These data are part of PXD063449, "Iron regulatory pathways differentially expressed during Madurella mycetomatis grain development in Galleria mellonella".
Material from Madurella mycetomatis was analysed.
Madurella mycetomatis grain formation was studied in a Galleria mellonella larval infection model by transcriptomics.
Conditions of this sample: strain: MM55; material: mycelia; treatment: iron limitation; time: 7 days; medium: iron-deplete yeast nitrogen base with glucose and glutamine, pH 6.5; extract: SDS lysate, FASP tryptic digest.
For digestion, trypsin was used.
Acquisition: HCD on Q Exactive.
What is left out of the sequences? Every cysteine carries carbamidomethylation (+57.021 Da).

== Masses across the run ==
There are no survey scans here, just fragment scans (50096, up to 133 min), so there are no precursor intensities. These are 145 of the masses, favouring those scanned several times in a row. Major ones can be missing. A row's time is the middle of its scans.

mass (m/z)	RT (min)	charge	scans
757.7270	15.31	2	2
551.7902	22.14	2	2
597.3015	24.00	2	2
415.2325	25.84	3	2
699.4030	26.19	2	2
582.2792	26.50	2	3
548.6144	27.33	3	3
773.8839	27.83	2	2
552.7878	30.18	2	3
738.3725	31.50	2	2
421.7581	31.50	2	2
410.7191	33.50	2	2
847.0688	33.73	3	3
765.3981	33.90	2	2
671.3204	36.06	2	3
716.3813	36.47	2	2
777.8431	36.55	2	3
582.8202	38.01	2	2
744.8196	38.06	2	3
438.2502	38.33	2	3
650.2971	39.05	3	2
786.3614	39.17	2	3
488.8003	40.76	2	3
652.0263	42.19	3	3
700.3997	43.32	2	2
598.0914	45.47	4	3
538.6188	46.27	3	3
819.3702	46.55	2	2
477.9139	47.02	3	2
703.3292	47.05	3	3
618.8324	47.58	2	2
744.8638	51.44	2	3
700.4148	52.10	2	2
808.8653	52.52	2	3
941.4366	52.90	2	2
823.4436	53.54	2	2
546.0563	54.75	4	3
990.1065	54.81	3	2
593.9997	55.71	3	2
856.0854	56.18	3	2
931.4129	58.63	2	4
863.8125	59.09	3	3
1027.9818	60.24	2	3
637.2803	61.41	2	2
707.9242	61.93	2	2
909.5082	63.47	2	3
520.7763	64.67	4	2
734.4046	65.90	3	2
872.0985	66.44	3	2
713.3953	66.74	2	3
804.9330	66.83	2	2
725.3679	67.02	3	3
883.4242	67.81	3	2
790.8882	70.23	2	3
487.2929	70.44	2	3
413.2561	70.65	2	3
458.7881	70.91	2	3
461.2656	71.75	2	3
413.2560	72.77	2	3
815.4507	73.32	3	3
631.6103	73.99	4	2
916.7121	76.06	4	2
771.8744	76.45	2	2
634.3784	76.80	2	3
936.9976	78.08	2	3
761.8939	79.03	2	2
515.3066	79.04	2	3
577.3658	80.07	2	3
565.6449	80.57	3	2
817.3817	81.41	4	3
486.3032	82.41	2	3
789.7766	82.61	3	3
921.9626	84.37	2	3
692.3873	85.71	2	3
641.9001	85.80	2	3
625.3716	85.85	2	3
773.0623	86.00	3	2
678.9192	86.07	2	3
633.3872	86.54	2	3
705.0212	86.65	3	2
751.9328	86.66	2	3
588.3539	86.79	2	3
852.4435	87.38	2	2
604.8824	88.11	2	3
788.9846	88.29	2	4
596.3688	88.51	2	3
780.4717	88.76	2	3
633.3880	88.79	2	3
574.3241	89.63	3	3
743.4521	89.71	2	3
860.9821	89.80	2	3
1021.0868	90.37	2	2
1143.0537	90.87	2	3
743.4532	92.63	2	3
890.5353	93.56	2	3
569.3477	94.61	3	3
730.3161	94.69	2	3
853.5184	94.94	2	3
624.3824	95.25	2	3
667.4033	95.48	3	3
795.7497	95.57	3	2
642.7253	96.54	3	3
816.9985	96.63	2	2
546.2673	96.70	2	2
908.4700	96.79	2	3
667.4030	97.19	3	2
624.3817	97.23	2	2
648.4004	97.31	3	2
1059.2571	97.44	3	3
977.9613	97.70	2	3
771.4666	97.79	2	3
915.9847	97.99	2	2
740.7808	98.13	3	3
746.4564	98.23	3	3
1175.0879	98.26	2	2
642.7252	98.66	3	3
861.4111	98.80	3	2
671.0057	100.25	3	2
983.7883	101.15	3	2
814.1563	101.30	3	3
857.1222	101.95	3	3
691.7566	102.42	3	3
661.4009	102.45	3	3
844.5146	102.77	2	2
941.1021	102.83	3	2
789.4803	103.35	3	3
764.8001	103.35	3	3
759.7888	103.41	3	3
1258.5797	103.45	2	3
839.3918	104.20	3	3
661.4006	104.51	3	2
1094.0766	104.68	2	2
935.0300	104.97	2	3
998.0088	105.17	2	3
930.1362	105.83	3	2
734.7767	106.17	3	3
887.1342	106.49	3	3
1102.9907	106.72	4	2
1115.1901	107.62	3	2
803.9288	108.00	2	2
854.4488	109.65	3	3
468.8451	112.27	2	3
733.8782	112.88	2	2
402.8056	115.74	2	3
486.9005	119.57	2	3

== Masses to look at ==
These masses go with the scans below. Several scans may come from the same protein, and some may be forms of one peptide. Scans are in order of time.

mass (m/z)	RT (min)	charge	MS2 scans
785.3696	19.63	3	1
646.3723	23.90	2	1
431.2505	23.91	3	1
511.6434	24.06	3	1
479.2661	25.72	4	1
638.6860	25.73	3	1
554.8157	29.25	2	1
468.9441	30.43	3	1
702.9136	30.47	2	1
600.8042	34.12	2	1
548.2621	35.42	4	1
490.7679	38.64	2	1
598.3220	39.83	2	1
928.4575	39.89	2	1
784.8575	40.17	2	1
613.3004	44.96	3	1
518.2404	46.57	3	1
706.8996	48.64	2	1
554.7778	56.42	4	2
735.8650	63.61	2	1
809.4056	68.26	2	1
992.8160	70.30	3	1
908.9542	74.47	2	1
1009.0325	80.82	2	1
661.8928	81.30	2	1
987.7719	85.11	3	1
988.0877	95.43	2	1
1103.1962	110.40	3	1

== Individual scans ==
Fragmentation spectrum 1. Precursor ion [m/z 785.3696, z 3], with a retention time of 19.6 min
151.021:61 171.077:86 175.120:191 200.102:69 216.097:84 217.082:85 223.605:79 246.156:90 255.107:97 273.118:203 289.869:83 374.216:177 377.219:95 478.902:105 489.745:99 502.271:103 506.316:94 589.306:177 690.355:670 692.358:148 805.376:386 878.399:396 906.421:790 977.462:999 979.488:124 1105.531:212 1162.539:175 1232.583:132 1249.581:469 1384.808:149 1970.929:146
Peak labels: nothing assigned
Top hit: no reliable match

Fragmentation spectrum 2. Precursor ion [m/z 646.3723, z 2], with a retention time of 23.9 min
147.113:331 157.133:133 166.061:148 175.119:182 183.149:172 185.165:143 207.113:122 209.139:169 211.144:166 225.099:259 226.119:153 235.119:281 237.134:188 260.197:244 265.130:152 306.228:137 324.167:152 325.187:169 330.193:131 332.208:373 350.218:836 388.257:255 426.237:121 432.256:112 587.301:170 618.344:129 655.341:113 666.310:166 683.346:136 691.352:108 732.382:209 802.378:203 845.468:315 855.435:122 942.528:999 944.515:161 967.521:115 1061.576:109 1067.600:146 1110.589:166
Peak labels: 942.528 (y9) | 350.218 (b3) | 332.208 (b3-H2O) | 147.113 (y1) | 845.468 (y8) | 235.119 (HP internal) | 388.257 (y4) | 260.197 (y2) | 732.382 (y7) | 237.134 (VH internal) | 183.149 (PL-CO internal) | 209.139 (VH-CO internal) | 325.187 (PLN internal) | 211.144 (PL internal) | 185.165 (a2) | 618.344 (y6) | 426.237 (PLNT internal) | 1061.576 (y10-H2O)
Top hit: IVHPLNTEGALK
Certainty: 99%

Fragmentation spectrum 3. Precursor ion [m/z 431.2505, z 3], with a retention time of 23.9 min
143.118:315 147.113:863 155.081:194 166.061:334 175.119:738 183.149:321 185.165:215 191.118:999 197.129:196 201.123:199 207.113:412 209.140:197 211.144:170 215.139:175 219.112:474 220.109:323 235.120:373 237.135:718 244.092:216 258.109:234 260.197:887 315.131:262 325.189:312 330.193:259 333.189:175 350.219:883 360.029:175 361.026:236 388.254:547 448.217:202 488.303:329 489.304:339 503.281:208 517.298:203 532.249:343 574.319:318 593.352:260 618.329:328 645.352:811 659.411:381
The same neutral mass as scan 2, in a different charge state and at about the same time. The peaks in common include that scan's b3, y1, y2 and y4.
Peak labels: 260.197 (y2) | 350.219 (b3) | 147.113 (y1) | 388.254 (y4) | 325.189 (PLN internal) | 258.109 (EGA internal) | 185.165 (a2) | 517.298 (y5)
Top hit: IVHPLNTEGALK
Certainty: 75%

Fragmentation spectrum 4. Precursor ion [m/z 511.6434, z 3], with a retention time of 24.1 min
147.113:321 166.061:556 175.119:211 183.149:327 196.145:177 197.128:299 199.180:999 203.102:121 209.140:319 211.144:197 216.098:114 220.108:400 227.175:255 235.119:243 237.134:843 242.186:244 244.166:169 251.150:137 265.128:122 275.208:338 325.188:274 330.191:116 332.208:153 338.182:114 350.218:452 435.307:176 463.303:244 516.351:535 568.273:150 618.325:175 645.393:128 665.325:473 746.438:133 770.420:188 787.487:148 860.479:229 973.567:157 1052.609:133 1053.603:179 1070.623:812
Peak labels: 199.180 (a2) | 237.134 (VH internal) | 1070.623 (y10) | 516.351 (y5) | 350.218 (IVH internal) | 275.208 (y2) | 183.149 (PL-CO internal) | 147.113 (y1) | 209.140 (VH-CO internal) | 325.188 (PLN internal) | 227.175 (b2) | 463.303 (b4) | 242.186 (LK internal) | 235.119 (HP internal) | 860.479 (y8) | 211.144 (PL internal) | 1053.603 (y10-NH3) | 435.307 (a4) | 973.567 (y9) | 787.487 (b7) | 746.438 (y7) | 1052.609 (y10-H2O) | 645.393 (y6) | 216.098 (NT internal)
Top hit: IIVHPLNTEGALKK
Certainty: 99%

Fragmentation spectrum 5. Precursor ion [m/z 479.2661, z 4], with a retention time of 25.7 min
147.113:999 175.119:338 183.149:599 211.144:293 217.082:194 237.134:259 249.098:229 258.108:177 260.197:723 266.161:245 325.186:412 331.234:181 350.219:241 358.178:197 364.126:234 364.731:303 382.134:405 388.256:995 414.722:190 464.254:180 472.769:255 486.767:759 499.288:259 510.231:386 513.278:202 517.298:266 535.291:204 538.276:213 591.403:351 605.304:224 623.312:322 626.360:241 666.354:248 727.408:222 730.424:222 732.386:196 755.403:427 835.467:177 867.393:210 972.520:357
Against scan 2, the neutral mass is about 622.31 Da heavier. Recurring here: scan 2's y1, y2, y4 and y7. Moved by the same mass: scan 2's b3 to 972.520 (b8 here).
Peak labels: 147.113 (y1) | 388.256 (y4) | 486.767 (b8^2+) | 260.197 (y2) | 183.149 (PL-CO internal) | 325.186 (PLN internal) | 382.134 (b3) | 510.231 (b4) | 972.520 (b8) | 623.312 (b5) | 211.144 (PL internal) | 517.298 (y5) | 237.134 (VH internal) | 499.288 (y5-H2O) | 266.161 (HK internal) | 350.219 (IVH internal) | 364.126 (b3-H2O) | 605.304 (b5-H2O) | 535.291 (b9^2+) | 732.386 (y7) | 217.082 (a2) | 414.722 (y8-NH3^2+) | 331.234 (y3) | 835.467 (b7) | 258.108 (EGA internal)
Top hit: DEHKIIVHPLNTEGALK
Certainty: 99%

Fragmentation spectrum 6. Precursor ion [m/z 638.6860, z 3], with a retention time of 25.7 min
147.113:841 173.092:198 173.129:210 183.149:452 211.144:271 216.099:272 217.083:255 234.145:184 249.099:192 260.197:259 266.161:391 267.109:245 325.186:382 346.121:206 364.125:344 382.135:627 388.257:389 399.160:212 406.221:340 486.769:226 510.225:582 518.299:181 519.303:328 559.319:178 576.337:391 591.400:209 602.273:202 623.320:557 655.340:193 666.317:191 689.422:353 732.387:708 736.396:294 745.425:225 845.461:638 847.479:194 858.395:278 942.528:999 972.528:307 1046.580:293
The same neutral mass as scan 5, in a different charge state and at about the same time. The peaks in common include scan 5's b4, b5, b8, b8^2+, y1, y2, y4 and y7.
Peak labels: 942.528 (y9) | 147.113 (y1) | 732.387 (y7) | 845.461 (y8) | 382.135 (b3) | 510.225 (b4) | 623.320 (b5) | 183.149 (PL-CO internal) | 266.161 (HK internal) | 388.257 (y4) | 325.186 (PLN internal) | 364.125 (b3-H2O) | 972.528 (b8) | 736.396 (b6) | 216.099 (NT internal) | 211.144 (PL internal) | 260.197 (y2) | 217.083 (a2) | 267.109 (EH internal) | 486.769 (b8^2+) | 249.099 (EH-H2O internal)
Top hit: DEHKIIVHPLNTEGALK
Certainty: 99%

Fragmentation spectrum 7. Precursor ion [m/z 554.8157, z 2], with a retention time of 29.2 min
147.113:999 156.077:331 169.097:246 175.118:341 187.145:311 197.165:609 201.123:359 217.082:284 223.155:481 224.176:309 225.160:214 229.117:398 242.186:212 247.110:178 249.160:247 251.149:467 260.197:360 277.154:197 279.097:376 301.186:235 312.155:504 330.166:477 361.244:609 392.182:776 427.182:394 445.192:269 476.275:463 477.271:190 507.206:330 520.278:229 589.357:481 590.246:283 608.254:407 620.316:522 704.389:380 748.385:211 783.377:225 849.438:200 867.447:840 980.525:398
Peak labels: 147.113 (y1) | 867.447 (y7) | 392.182 (LYD internal) | 361.244 (y3) | 312.155 (IDT-H2O internal) | 589.357 (y5) | 330.166 (IDT internal) | 476.275 (y4) | 980.525 (y8) | 704.389 (y6) | 260.197 (y2) | 507.206 (YDID internal) | 224.176 (b2-H2O) | 445.192 (DIDT internal) | 520.278 (b4) | 225.160 (b2-NH3) | 242.186 (b2) | 748.385 (b6) | 849.438 (b7)
Top hit: KLYDIDTIK
Certainty: 99%

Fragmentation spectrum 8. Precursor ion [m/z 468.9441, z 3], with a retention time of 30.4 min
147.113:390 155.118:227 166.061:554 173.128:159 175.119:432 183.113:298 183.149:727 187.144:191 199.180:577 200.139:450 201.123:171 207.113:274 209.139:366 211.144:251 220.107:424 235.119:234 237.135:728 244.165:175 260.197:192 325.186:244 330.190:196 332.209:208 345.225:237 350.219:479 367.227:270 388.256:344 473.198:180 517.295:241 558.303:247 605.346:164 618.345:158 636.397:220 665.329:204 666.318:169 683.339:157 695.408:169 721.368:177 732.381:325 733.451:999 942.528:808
Compared with scan 2, this peptide measures about 113.08 Da heavier. The peaks in common include that scan's y1, y2, y4, y6, y7 and y9.
Peak labels: 942.528 (y9) | 199.180 (a2) | 350.219 (IVH internal) | 147.113 (y1) | 388.256 (y4) | 732.381 (y7) | 325.186 (PLN internal) | 517.295 (y5) | 260.197 (y2) | 618.345 (y6)
Top hit: IIVHPLNTEGALK
Certainty: 99%

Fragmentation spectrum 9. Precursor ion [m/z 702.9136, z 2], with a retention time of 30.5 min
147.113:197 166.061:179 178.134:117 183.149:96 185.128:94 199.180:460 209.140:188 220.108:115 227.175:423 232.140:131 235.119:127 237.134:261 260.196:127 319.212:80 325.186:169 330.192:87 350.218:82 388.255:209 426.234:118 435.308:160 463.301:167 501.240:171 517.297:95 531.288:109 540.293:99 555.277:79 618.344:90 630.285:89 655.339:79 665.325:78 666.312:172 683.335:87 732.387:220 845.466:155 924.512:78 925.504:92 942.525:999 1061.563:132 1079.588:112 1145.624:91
Same neutral mass as scan 8, at another charge and at about the same time. Recurring here: scan 8's y1, y2, y4, y5, y6, y7 and y9.
Peak labels: 942.525 (y9) | 199.180 (a2) | 227.175 (b2) | 237.134 (VH internal) | 732.387 (y7) | 388.255 (y4) | 147.113 (y1) | 209.140 (VH-CO internal) | 325.186 (PLN internal) | 463.301 (b4) | 435.308 (a4) | 845.466 (y8) | 1061.563 (y10-H2O) | 235.119 (HP internal) | 260.196 (y2) | 426.234 (PLNT internal) | 1079.588 (y10) | 531.288 (y10-H2O^2+) | 540.293 (y10^2+) | 517.297 (y5) | 185.128 (AL internal) | 925.504 (y9-NH3) | 1145.624 (b11) | 618.344 (y6) | 350.218 (IVH internal) | 555.277 (PLNTE internal) | 924.512 (y9-H2O)
Top hit: IIVHPLNTEGALK
Certainty: 99%

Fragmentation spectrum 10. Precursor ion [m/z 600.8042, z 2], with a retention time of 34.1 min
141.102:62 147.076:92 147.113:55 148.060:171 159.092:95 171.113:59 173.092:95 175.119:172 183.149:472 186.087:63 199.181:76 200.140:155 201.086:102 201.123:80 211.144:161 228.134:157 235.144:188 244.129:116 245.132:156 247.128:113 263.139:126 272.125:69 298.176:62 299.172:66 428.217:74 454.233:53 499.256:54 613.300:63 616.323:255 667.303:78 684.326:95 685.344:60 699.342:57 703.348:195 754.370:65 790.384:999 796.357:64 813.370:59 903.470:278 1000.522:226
Peak labels: 790.384 (y7) | 183.149 (PL-CO internal) | 903.470 (y8) | 616.323 (y5) | 1000.522 (y9) | 703.348 (y6) | 175.119 (y1) | 211.144 (PL internal) | 201.086 (b2) | 173.092 (a2) | 159.092 (immonium W) | 201.123 (LS internal) | 272.125 (SSP internal) | 298.176 (PLS internal) | 685.344 (y6-H2O)
Top hit: AEPLSSPTGWR
Certainty: 99%

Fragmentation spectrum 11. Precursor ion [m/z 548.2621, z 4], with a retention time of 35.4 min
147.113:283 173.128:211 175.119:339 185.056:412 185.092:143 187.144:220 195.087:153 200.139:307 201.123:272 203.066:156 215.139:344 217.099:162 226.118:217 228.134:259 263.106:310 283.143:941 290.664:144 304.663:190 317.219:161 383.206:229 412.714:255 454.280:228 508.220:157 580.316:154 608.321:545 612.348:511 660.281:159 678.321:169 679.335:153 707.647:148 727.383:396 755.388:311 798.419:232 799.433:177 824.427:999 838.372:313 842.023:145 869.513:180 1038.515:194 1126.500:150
Peak labels: 824.427 (y8) | 283.143 (a2) | 608.321 (PERPQ internal) | 612.348 (y6) | 727.383 (y7) | 755.388 (PERPQF internal) | 147.113 (y1) | 412.714 (y8^2+) | 383.206 (PER internal) | 454.280 (y4) | 317.219 (y3) | 508.220 (PDGTH internal)
Top hit: YFDDPERPQFAPDGTHGLK
Certainty: 90%

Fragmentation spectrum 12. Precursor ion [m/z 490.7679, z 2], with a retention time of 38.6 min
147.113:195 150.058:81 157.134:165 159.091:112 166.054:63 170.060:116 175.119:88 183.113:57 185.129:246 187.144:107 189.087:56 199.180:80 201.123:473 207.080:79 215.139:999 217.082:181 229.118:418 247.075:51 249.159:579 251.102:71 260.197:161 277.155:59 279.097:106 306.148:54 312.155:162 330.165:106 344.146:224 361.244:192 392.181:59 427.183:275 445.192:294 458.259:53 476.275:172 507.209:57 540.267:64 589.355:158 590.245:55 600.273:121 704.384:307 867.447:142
Against scan 7, this peptide measures about 128.10 Da lighter. Shared peaks include scan 7's y1, y2, y3, y4, y5, y6 and y7. Moved by the same mass: that scan's b4 to 392.181 (b3 here).
Peak labels: 249.159 (a2) | 704.384 (y6) | 445.192 (DIDT internal) | 344.146 (DID internal) | 147.113 (y1) | 361.244 (y3) | 476.275 (y4) | 312.155 (IDT-H2O internal) | 260.197 (y2) | 589.355 (y5) | 867.447 (y7) | 330.165 (IDT internal) | 392.181 (b3) | 277.155 (b2) | 507.209 (YDID internal) | 458.259 (y4-H2O)
Top hit: LYDIDTIK
Certainty: 99%

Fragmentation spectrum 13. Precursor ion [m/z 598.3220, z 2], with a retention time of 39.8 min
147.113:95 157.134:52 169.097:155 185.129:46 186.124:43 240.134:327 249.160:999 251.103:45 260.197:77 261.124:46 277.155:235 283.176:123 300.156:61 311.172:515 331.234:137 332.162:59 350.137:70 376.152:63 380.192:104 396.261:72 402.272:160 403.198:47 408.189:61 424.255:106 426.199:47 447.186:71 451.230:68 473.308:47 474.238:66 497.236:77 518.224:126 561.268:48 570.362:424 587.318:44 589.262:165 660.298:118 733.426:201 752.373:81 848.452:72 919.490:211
Peak labels: nothing assigned
Top hit: unknown

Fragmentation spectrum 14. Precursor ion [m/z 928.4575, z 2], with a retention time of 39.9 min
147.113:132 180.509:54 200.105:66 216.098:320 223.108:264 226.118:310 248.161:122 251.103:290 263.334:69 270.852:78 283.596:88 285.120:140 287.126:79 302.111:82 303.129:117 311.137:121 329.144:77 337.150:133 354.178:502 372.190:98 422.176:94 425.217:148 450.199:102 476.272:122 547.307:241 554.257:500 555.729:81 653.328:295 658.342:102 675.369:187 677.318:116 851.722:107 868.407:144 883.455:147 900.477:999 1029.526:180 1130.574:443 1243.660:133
Peak labels: 900.477 (y8) | 354.178 (PQQ internal) | 554.257 (PQQAE internal) | 1130.574 (y10) | 216.098 (SQ internal) | 226.118 (PQ internal) | 653.328 (PQQAEV internal) | 251.103 (b2) | 223.108 (a2) | 547.307 (y5) | 675.369 (y6) | 1029.526 (y9) | 425.217 (PQQA internal) | 883.455 (y8-NH3) | 285.120 (SSQ-H2O internal) | 1243.660 (y11) | 147.113 (y1) | 248.161 (y2) | 476.272 (y4) | 311.137 (QAE-H2O internal) | 303.129 (SSQ internal) | 450.199 (SSQF internal) | 658.342 (y6-NH3) | 329.144 (QAE internal) | 200.105 (QA internal)
Top hit: YSSQFLTEPQQAEVTK
Certainty: 99%

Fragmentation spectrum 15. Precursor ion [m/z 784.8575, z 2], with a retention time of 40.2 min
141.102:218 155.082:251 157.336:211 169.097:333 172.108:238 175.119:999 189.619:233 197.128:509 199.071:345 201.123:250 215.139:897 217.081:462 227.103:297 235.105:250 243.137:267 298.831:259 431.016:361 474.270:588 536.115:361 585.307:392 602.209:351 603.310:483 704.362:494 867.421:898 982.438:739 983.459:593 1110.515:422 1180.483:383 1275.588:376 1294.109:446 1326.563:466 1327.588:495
Peak labels: 175.119 (y1) | 867.421 (y7) | 215.139 (a2) | 982.438 (y8) | 474.270 (y4) | 704.362 (y6) | 603.310 (y5) | 1326.563 (y11) | 217.081 (SE internal) | 1110.515 (y9) | 585.307 (y5-H2O) | 199.071 (SE-H2O internal) | 243.137 (b2) | 201.123 (LS internal)
Top hit: ELSEQDYTELADR
Certainty: 99%

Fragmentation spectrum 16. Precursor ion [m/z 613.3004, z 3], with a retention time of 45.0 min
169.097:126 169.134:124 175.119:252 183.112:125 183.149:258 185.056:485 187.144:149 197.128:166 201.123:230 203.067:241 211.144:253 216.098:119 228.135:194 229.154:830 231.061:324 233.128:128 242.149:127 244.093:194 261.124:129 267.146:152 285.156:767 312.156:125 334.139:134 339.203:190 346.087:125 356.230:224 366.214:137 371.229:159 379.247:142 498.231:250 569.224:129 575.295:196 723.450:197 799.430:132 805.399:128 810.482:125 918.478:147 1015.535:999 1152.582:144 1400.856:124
Peak labels: 1015.535 (y9) | 285.156 (VAN internal) | 231.061 (b2) | 175.119 (y1) | 203.067 (a2) | 575.295 (y5) | 244.093 (DAG internal) | 918.478 (y8) | 1152.582 (y10) | 569.224 (b6-H2O) | 805.399 (y7) | 242.149 (AGL internal) | 346.087 (b3)
Top hit: DDDAGLVHPLMVANQSR
Certainty: 99%

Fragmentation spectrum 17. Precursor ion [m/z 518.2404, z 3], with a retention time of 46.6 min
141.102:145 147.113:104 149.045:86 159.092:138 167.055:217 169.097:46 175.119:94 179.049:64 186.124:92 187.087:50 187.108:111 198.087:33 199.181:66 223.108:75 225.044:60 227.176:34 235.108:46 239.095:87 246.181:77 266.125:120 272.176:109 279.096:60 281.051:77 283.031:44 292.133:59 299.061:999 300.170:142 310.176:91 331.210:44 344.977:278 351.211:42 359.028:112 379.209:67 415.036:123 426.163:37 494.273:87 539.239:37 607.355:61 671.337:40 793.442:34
Peak labels: 266.125 (b3) | 147.113 (y1) | 246.181 (y2) | 379.209 (b4) | 351.211 (a4) | 671.337 (y5) | 539.239 (b5)
Top hit: AGHLCIDDFYDVK
Certainty: 90%

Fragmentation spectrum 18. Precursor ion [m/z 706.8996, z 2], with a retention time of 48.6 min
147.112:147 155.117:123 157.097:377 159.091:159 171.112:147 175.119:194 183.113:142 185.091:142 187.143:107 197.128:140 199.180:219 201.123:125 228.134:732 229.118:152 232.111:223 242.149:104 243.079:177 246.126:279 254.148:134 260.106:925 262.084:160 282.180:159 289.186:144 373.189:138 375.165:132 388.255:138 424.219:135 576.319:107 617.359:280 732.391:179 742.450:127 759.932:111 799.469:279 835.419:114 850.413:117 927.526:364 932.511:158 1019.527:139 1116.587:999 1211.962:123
Peak labels: 260.106 (b2) | 927.526 (y11) | 799.469 (y9) | 232.111 (a2) | 147.112 (y1) | 289.186 (y3) | 388.255 (y4) | 373.189 (b3) | 742.450 (y8) | 201.123 (y2-NH3) | 242.149 (IGA internal)
Top hit: VCIIGAGPSGLVAAK
Certainty: 99%

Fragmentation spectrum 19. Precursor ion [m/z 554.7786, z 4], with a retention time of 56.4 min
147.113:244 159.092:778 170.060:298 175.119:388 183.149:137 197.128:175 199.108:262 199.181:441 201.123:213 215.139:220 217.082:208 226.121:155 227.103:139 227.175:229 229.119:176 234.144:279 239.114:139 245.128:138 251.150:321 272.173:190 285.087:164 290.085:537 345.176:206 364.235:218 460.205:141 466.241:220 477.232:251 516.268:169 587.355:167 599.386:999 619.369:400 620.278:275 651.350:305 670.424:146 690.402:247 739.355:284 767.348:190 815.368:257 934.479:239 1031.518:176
Peak labels: 159.092 (immonium W) | 619.369 (y5) | 175.119 (y1) | 815.368 (b7) | 690.402 (y6) | 934.479 (y8) | 466.241 (b4) | 272.173 (y2) | 1031.518 (y9) | 516.268 (y9^2+) | 239.114 (b2)
Top hit: HTVQFSDLAWPEDAPHLPR
Certainty: 99%

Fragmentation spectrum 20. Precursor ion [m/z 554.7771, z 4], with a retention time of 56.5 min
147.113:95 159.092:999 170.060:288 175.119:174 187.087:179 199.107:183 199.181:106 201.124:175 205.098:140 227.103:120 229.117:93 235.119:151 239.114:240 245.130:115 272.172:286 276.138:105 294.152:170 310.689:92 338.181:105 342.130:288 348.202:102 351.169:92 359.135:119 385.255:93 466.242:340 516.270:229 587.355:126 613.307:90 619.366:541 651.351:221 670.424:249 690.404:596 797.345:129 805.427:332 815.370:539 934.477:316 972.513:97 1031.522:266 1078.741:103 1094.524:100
The same precursor as scan 19 and at about the same time. Shared peaks include scan 19's b7, y1, y2, y5, y6, y8, y9 and y9^2+.
Peak labels: 159.092 (immonium W) | 690.404 (y6) | 619.366 (y5) | 815.370 (b7) | 466.242 (b4) | 805.427 (y7) | 934.477 (y8) | 342.130 (PED internal) | 272.172 (y2) | 1031.522 (y9) | 239.114 (b2) | 516.270 (y9^2+) | 199.107 (PE-CO internal) | 201.124 (TV internal) | 175.119 (y1) | 235.119 (PH internal) | 797.345 (b7-H2O) | 227.103 (PE internal) | 338.181 (b3) | 348.202 (PHL internal) | 385.255 (y3) | 229.117 (DL internal) | 613.307 (b5)
Top hit: HTVQFSDLAWPEDAPHLPR
Certainty: 99%

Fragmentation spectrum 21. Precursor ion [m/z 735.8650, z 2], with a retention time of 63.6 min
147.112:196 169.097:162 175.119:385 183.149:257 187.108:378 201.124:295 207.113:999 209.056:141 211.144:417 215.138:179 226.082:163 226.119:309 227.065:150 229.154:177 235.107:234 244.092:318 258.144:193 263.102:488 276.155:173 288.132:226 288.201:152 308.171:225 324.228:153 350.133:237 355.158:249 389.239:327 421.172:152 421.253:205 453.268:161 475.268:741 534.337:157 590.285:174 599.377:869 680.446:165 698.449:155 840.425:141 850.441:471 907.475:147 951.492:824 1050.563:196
Peak labels: 951.492 (y8) | 475.268 (y4) | 850.441 (y7) | 175.119 (y1) | 288.132 (b3-H2O) | 1050.563 (y9) | 590.285 (y5) | 421.172 (b4)
Top hit: GTFDVTLFDAQTR
Certainty: 99%

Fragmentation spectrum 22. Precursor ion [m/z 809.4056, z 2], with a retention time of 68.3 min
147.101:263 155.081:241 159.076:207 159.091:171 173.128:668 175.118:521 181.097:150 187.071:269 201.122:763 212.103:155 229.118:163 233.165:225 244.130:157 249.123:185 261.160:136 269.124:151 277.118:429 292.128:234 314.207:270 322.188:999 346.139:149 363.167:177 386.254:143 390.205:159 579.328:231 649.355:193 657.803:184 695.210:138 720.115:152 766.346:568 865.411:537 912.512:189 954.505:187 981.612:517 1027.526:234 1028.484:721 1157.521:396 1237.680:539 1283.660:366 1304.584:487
Peak labels: 322.188 (y2) | 201.122 (b2) | 1028.484 (y8) | 173.128 (a2) | 766.346 (y6) | 865.411 (y7) | 175.118 (y1) | 1304.584 (y10) | 277.118 (FE internal) | 1157.521 (y9) | 314.207 (b3) | 233.165 (IF-CO internal) | 249.123 (FE-CO internal) | 261.160 (IF internal)
Top hit: SLIFEYVNNTDFR
Certainty: 90%

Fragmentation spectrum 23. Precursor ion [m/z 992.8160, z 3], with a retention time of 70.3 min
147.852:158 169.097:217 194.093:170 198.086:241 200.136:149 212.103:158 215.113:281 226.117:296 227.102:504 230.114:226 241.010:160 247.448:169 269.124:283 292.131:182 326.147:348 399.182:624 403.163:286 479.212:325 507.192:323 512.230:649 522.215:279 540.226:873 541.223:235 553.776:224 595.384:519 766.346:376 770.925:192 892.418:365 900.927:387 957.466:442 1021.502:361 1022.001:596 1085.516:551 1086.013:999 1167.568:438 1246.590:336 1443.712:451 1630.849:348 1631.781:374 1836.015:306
Peak labels: 1086.013 (b19^2+ isotope) | 540.226 (b5) | 512.230 (a5) | 1022.001 (b18^2+ isotope) | 1085.516 (b19^2+) | 227.102 (y2-NH3) | 957.466 (b17^2+) | 900.927 (b16^2+) | 892.418 (b16-NH3^2+) | 1021.502 (b18^2+) | 226.117 (y2-H2O) | 403.163 (b4) | 522.215 (b5-H2O)
Top hit: EAMAHPYFAPIRDEATLQQYLAGGTQP via the M+1 peak
Certainty: 55%

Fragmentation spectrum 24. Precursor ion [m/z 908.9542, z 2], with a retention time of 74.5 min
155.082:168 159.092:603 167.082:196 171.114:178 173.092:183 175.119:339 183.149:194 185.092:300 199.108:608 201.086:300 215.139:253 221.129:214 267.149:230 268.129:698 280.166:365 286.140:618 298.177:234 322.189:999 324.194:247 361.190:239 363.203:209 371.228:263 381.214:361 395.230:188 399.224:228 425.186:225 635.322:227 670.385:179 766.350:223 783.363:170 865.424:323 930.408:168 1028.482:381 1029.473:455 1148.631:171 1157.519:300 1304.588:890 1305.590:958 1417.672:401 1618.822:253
Peak labels: 322.189 (y2) | 1305.590 (y10 isotope) | 1304.588 (y10) | 268.129 (b3-H2O) | 286.140 (b3) | 199.108 (b2) | 1417.672 (y11) | 1028.482 (y8) | 280.166 (PSL-H2O internal) | 381.214 (b4-H2O) | 175.119 (y1) | 865.424 (y7) | 185.092 (PS internal) | 1157.519 (y9) | 371.228 (a4) | 298.177 (PSL internal) | 399.224 (b4) | 766.350 (y6) | 167.082 (PS-H2O internal) | 171.114 (a2)
Top hit: TPSLIFEYVNNTDFR via the M+1 peak
Certainty: 99%

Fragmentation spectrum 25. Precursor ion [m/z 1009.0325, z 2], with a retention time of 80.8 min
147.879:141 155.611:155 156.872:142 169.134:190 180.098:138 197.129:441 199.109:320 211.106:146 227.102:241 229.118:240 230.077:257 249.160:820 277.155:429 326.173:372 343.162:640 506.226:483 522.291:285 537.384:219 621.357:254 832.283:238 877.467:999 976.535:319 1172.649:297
Peak labels: 877.467 (y7) | 249.160 (a2) | 343.162 (LND internal) | 506.226 (b4) | 197.129 (PV internal) | 277.155 (b2) | 326.173 (DLP internal) | 199.109 (PE-CO internal) | 976.535 (y8) | 1172.649 (y10) | 522.291 (PEPVV internal) | 230.077 (ND internal) | 621.357 (PVVPLD internal) | 227.102 (PE internal) | 229.118 (DL internal) | 169.134 (PV-CO internal)
Top hit: YLNDLPEPVVPLDLYEK
Certainty: 90%

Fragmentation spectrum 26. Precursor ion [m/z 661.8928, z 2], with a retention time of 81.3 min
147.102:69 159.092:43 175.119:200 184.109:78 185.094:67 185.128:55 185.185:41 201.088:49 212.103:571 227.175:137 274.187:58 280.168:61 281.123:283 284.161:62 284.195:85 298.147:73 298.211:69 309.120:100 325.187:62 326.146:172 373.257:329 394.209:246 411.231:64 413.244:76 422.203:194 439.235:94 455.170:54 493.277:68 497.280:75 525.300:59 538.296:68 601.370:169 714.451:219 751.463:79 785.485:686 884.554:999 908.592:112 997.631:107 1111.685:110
Peak labels: 884.554 (y8) | 785.485 (y7) | 212.103 (b3) | 373.257 (y3) | 714.451 (y6) | 175.119 (y1) | 422.203 (b5-NH3) | 326.146 (b4) | 601.370 (y5) | 227.175 (LL internal) | 1111.685 (y10) | 997.631 (y9) | 309.120 (b4-NH3) | 439.235 (b5) | 284.195 (IVA internal) | 184.109 (a3) | 298.211 (ALL internal) | 538.296 (b6) | 325.187 (PNI internal) | 274.187 (y2) | 185.128 (AL internal)
Top hit: GGPNIVALLDVVR
Certainty: 99%

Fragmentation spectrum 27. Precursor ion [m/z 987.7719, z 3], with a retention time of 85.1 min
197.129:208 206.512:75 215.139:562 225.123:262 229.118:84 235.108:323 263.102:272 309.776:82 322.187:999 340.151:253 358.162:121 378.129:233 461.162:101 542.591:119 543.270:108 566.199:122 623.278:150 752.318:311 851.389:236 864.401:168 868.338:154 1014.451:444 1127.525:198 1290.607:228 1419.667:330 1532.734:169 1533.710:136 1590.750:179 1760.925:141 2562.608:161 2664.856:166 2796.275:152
Peak labels: 322.187 (y2) | 215.139 (a2) | 1014.451 (y8) | 1419.667 (y11) | 235.108 (DF-CO internal) | 752.318 (y6) | 263.102 (DF internal) | 225.123 (b2-H2O) | 340.151 (b3-H2O) | 851.389 (y7) | 378.129 (DFD internal) | 1290.607 (y10) | 1127.525 (y9) | 1532.734 (y12) | 623.278 (y5) | 358.162 (b3) | 229.118 (LD internal)
Top hit: ELDFDALSGDGDHGLEYLYVEEGDFR
Certainty: 90%

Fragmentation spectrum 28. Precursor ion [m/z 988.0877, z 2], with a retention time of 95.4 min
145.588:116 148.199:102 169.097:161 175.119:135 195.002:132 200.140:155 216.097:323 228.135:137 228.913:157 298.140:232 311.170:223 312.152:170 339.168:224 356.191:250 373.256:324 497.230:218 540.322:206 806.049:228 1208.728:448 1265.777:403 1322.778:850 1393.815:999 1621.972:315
Peak labels: 1393.815 (y14) | 1322.778 (y13) | 1208.728 (y11) | 373.256 (y3) | 356.191 (LQN internal) | 200.140 (NL-CO internal) | 228.135 (NL internal) | 175.119 (y1)
Top hit: ILQNLAGGPNIVALLDVVR
Certainty: 90%

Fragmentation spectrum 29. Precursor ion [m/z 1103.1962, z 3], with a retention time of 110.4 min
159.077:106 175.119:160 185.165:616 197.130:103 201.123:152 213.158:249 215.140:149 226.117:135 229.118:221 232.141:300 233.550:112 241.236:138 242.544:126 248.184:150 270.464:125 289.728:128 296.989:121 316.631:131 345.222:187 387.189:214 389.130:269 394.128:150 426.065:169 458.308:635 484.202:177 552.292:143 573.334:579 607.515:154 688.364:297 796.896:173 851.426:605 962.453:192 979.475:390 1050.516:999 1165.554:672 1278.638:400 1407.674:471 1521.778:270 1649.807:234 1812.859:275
Peak labels: 1050.516 (y9) | 1165.554 (y10) | 458.308 (y4) | 185.165 (a2) | 851.426 (y7) | 573.334 (y5) | 1407.674 (y12) | 1278.638 (y11) | 979.475 (y8) | 232.141 (y2) | 688.364 (y6) | 1812.859 (y15) | 389.130 (GTDD internal) | 213.158 (b2) | 1649.807 (y14) | 229.118 (DL internal) | 387.189 (LGTD internal) | 962.453 (y8-NH3) | 345.222 (y3) | 175.119 (y1) | 201.123 (DL-CO internal) | 394.128 (YDD internal) | 159.077 (GT internal)
Top hit: VLGTDDLFDYLDKYEIELDAQYDDILGR
Certainty: 99%

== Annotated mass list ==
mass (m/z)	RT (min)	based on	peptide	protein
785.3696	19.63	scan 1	unlabelled	-
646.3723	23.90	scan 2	IVHPLNTEGALK	Large ribosomal subunit protein uL23 N-terminal domain-containing protein (A0A175W867)
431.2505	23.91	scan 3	IVHPLNTEGALK (uncertain)	Large ribosomal subunit protein uL23 N-terminal domain-containing protein (A0A175W867), if the peptide is right
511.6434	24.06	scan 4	IIVHPLNTEGALKK	Large ribosomal subunit protein uL23 N-terminal domain-containing protein (A0A175W867)
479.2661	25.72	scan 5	DEHKIIVHPLNTEGALK	Large ribosomal subunit protein uL23 N-terminal domain-containing protein (A0A175W867)
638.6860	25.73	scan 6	DEHKIIVHPLNTEGALK	Large ribosomal subunit protein uL23 N-terminal domain-containing protein (A0A175W867)
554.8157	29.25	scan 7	KLYDIDTIK	Large ribosomal subunit protein uL23 N-terminal domain-containing protein (A0A175W867)
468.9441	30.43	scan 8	IIVHPLNTEGALK	Large ribosomal subunit protein uL23 N-terminal domain-containing protein (A0A175W867)
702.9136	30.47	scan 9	IIVHPLNTEGALK	Large ribosomal subunit protein uL23 N-terminal domain-containing protein (A0A175W867)
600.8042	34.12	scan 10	AEPLSSPTGWR	Flavin-containing monooxygenase 1 (A0A175VUK8)
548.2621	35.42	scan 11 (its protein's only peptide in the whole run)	YFDDPERPQFAPDGTHGLK	Protein HOL1 (A0A175WCT0) (rests on one peptide)
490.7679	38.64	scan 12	LYDIDTIK	Large ribosomal subunit protein uL23 N-terminal domain-containing protein (A0A175W867)
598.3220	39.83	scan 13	unlabelled	-
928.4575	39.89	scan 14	YSSQFLTEPQQAEVTK	Flavin-containing monooxygenase 1 (A0A175VUK8)
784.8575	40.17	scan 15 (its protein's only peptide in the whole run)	ELSEQDYTELADR	Glutamyl-tRNA(Gln) amidotransferase subunit B, mitochondrial (A0A175W2V5) (rests on one peptide)
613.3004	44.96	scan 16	DDDAGLVHPLMVANQSR	Flavin-containing monooxygenase 1 (A0A175VUK8)
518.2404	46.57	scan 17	AGHLCIDDFYDVK	Flavin-containing monooxygenase 1 (A0A175VUK8)
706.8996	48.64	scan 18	VCIIGAGPSGLVAAK	Flavin-containing monooxygenase 1 (A0A175VUK8)
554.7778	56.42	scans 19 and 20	HTVQFSDLAWPEDAPHLPR	Flavin-containing monooxygenase 1 (A0A175VUK8)
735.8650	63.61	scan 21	GTFDVTLFDAQTR	Flavin-containing monooxygenase 1 (A0A175VUK8)
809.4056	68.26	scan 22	SLIFEYVNNTDFR	Casein kinase II subunit alpha (A0A175WGQ9)
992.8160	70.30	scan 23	EAMAHPYFAPIRDEATLQQYLAGGTQP via the M+1 peak (uncertain)	Casein kinase II subunit alpha (A0A175WGQ9), if the peptide is right
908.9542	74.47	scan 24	TPSLIFEYVNNTDFR via the M+1 peak	Casein kinase II subunit alpha (A0A175WGQ9)
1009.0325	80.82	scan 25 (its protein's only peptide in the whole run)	YLNDLPEPVVPLDLYEK	Rho-GTPase-activating protein 5 (A0A175W612) (rests on one peptide)
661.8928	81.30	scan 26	GGPNIVALLDVVR	Casein kinase II subunit alpha (A0A175WGQ9)
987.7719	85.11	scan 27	ELDFDALSGDGDHGLEYLYVEEGDFR	Flavin-containing monooxygenase 1 (A0A175VUK8)
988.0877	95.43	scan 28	ILQNLAGGPNIVALLDVVR	Casein kinase II subunit alpha (A0A175WGQ9)
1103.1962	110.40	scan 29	VLGTDDLFDYLDKYEIELDAQYDDILGR	Casein kinase II subunit alpha (A0A175WGQ9)

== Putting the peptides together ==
- Scans 2, 4, 5, 6, 7, 8, 9 and 12: 6 peptides of Large ribosomal subunit protein uL23 N-terminal domain-containing protein (MMYC01_203711, A0A175W867). These scans cover residues 71-88 and 114-122 of its 156 residues. Scan 3 may belong here too.
- Scans 10, 14, 16, 17, 18, 19, 20, 21 and 27: 8 peptides of Flavin-containing monooxygenase 1 (MMYC01_208184, A0A175VUK8). These scans cover residues 5-19, 28-40, 50-85, 115-125, 523-538, 604-629 and 692-704 of its 738 residues.
- Scans 22, 24, 26, 28 and 29: 5 peptides of Casein kinase II subunit alpha (MMYC01_200651, A0A175WGQ9). These scans cover residues 119-137, 143-157 and 283-310 of its 378 residues. Scan 23 may belong here too.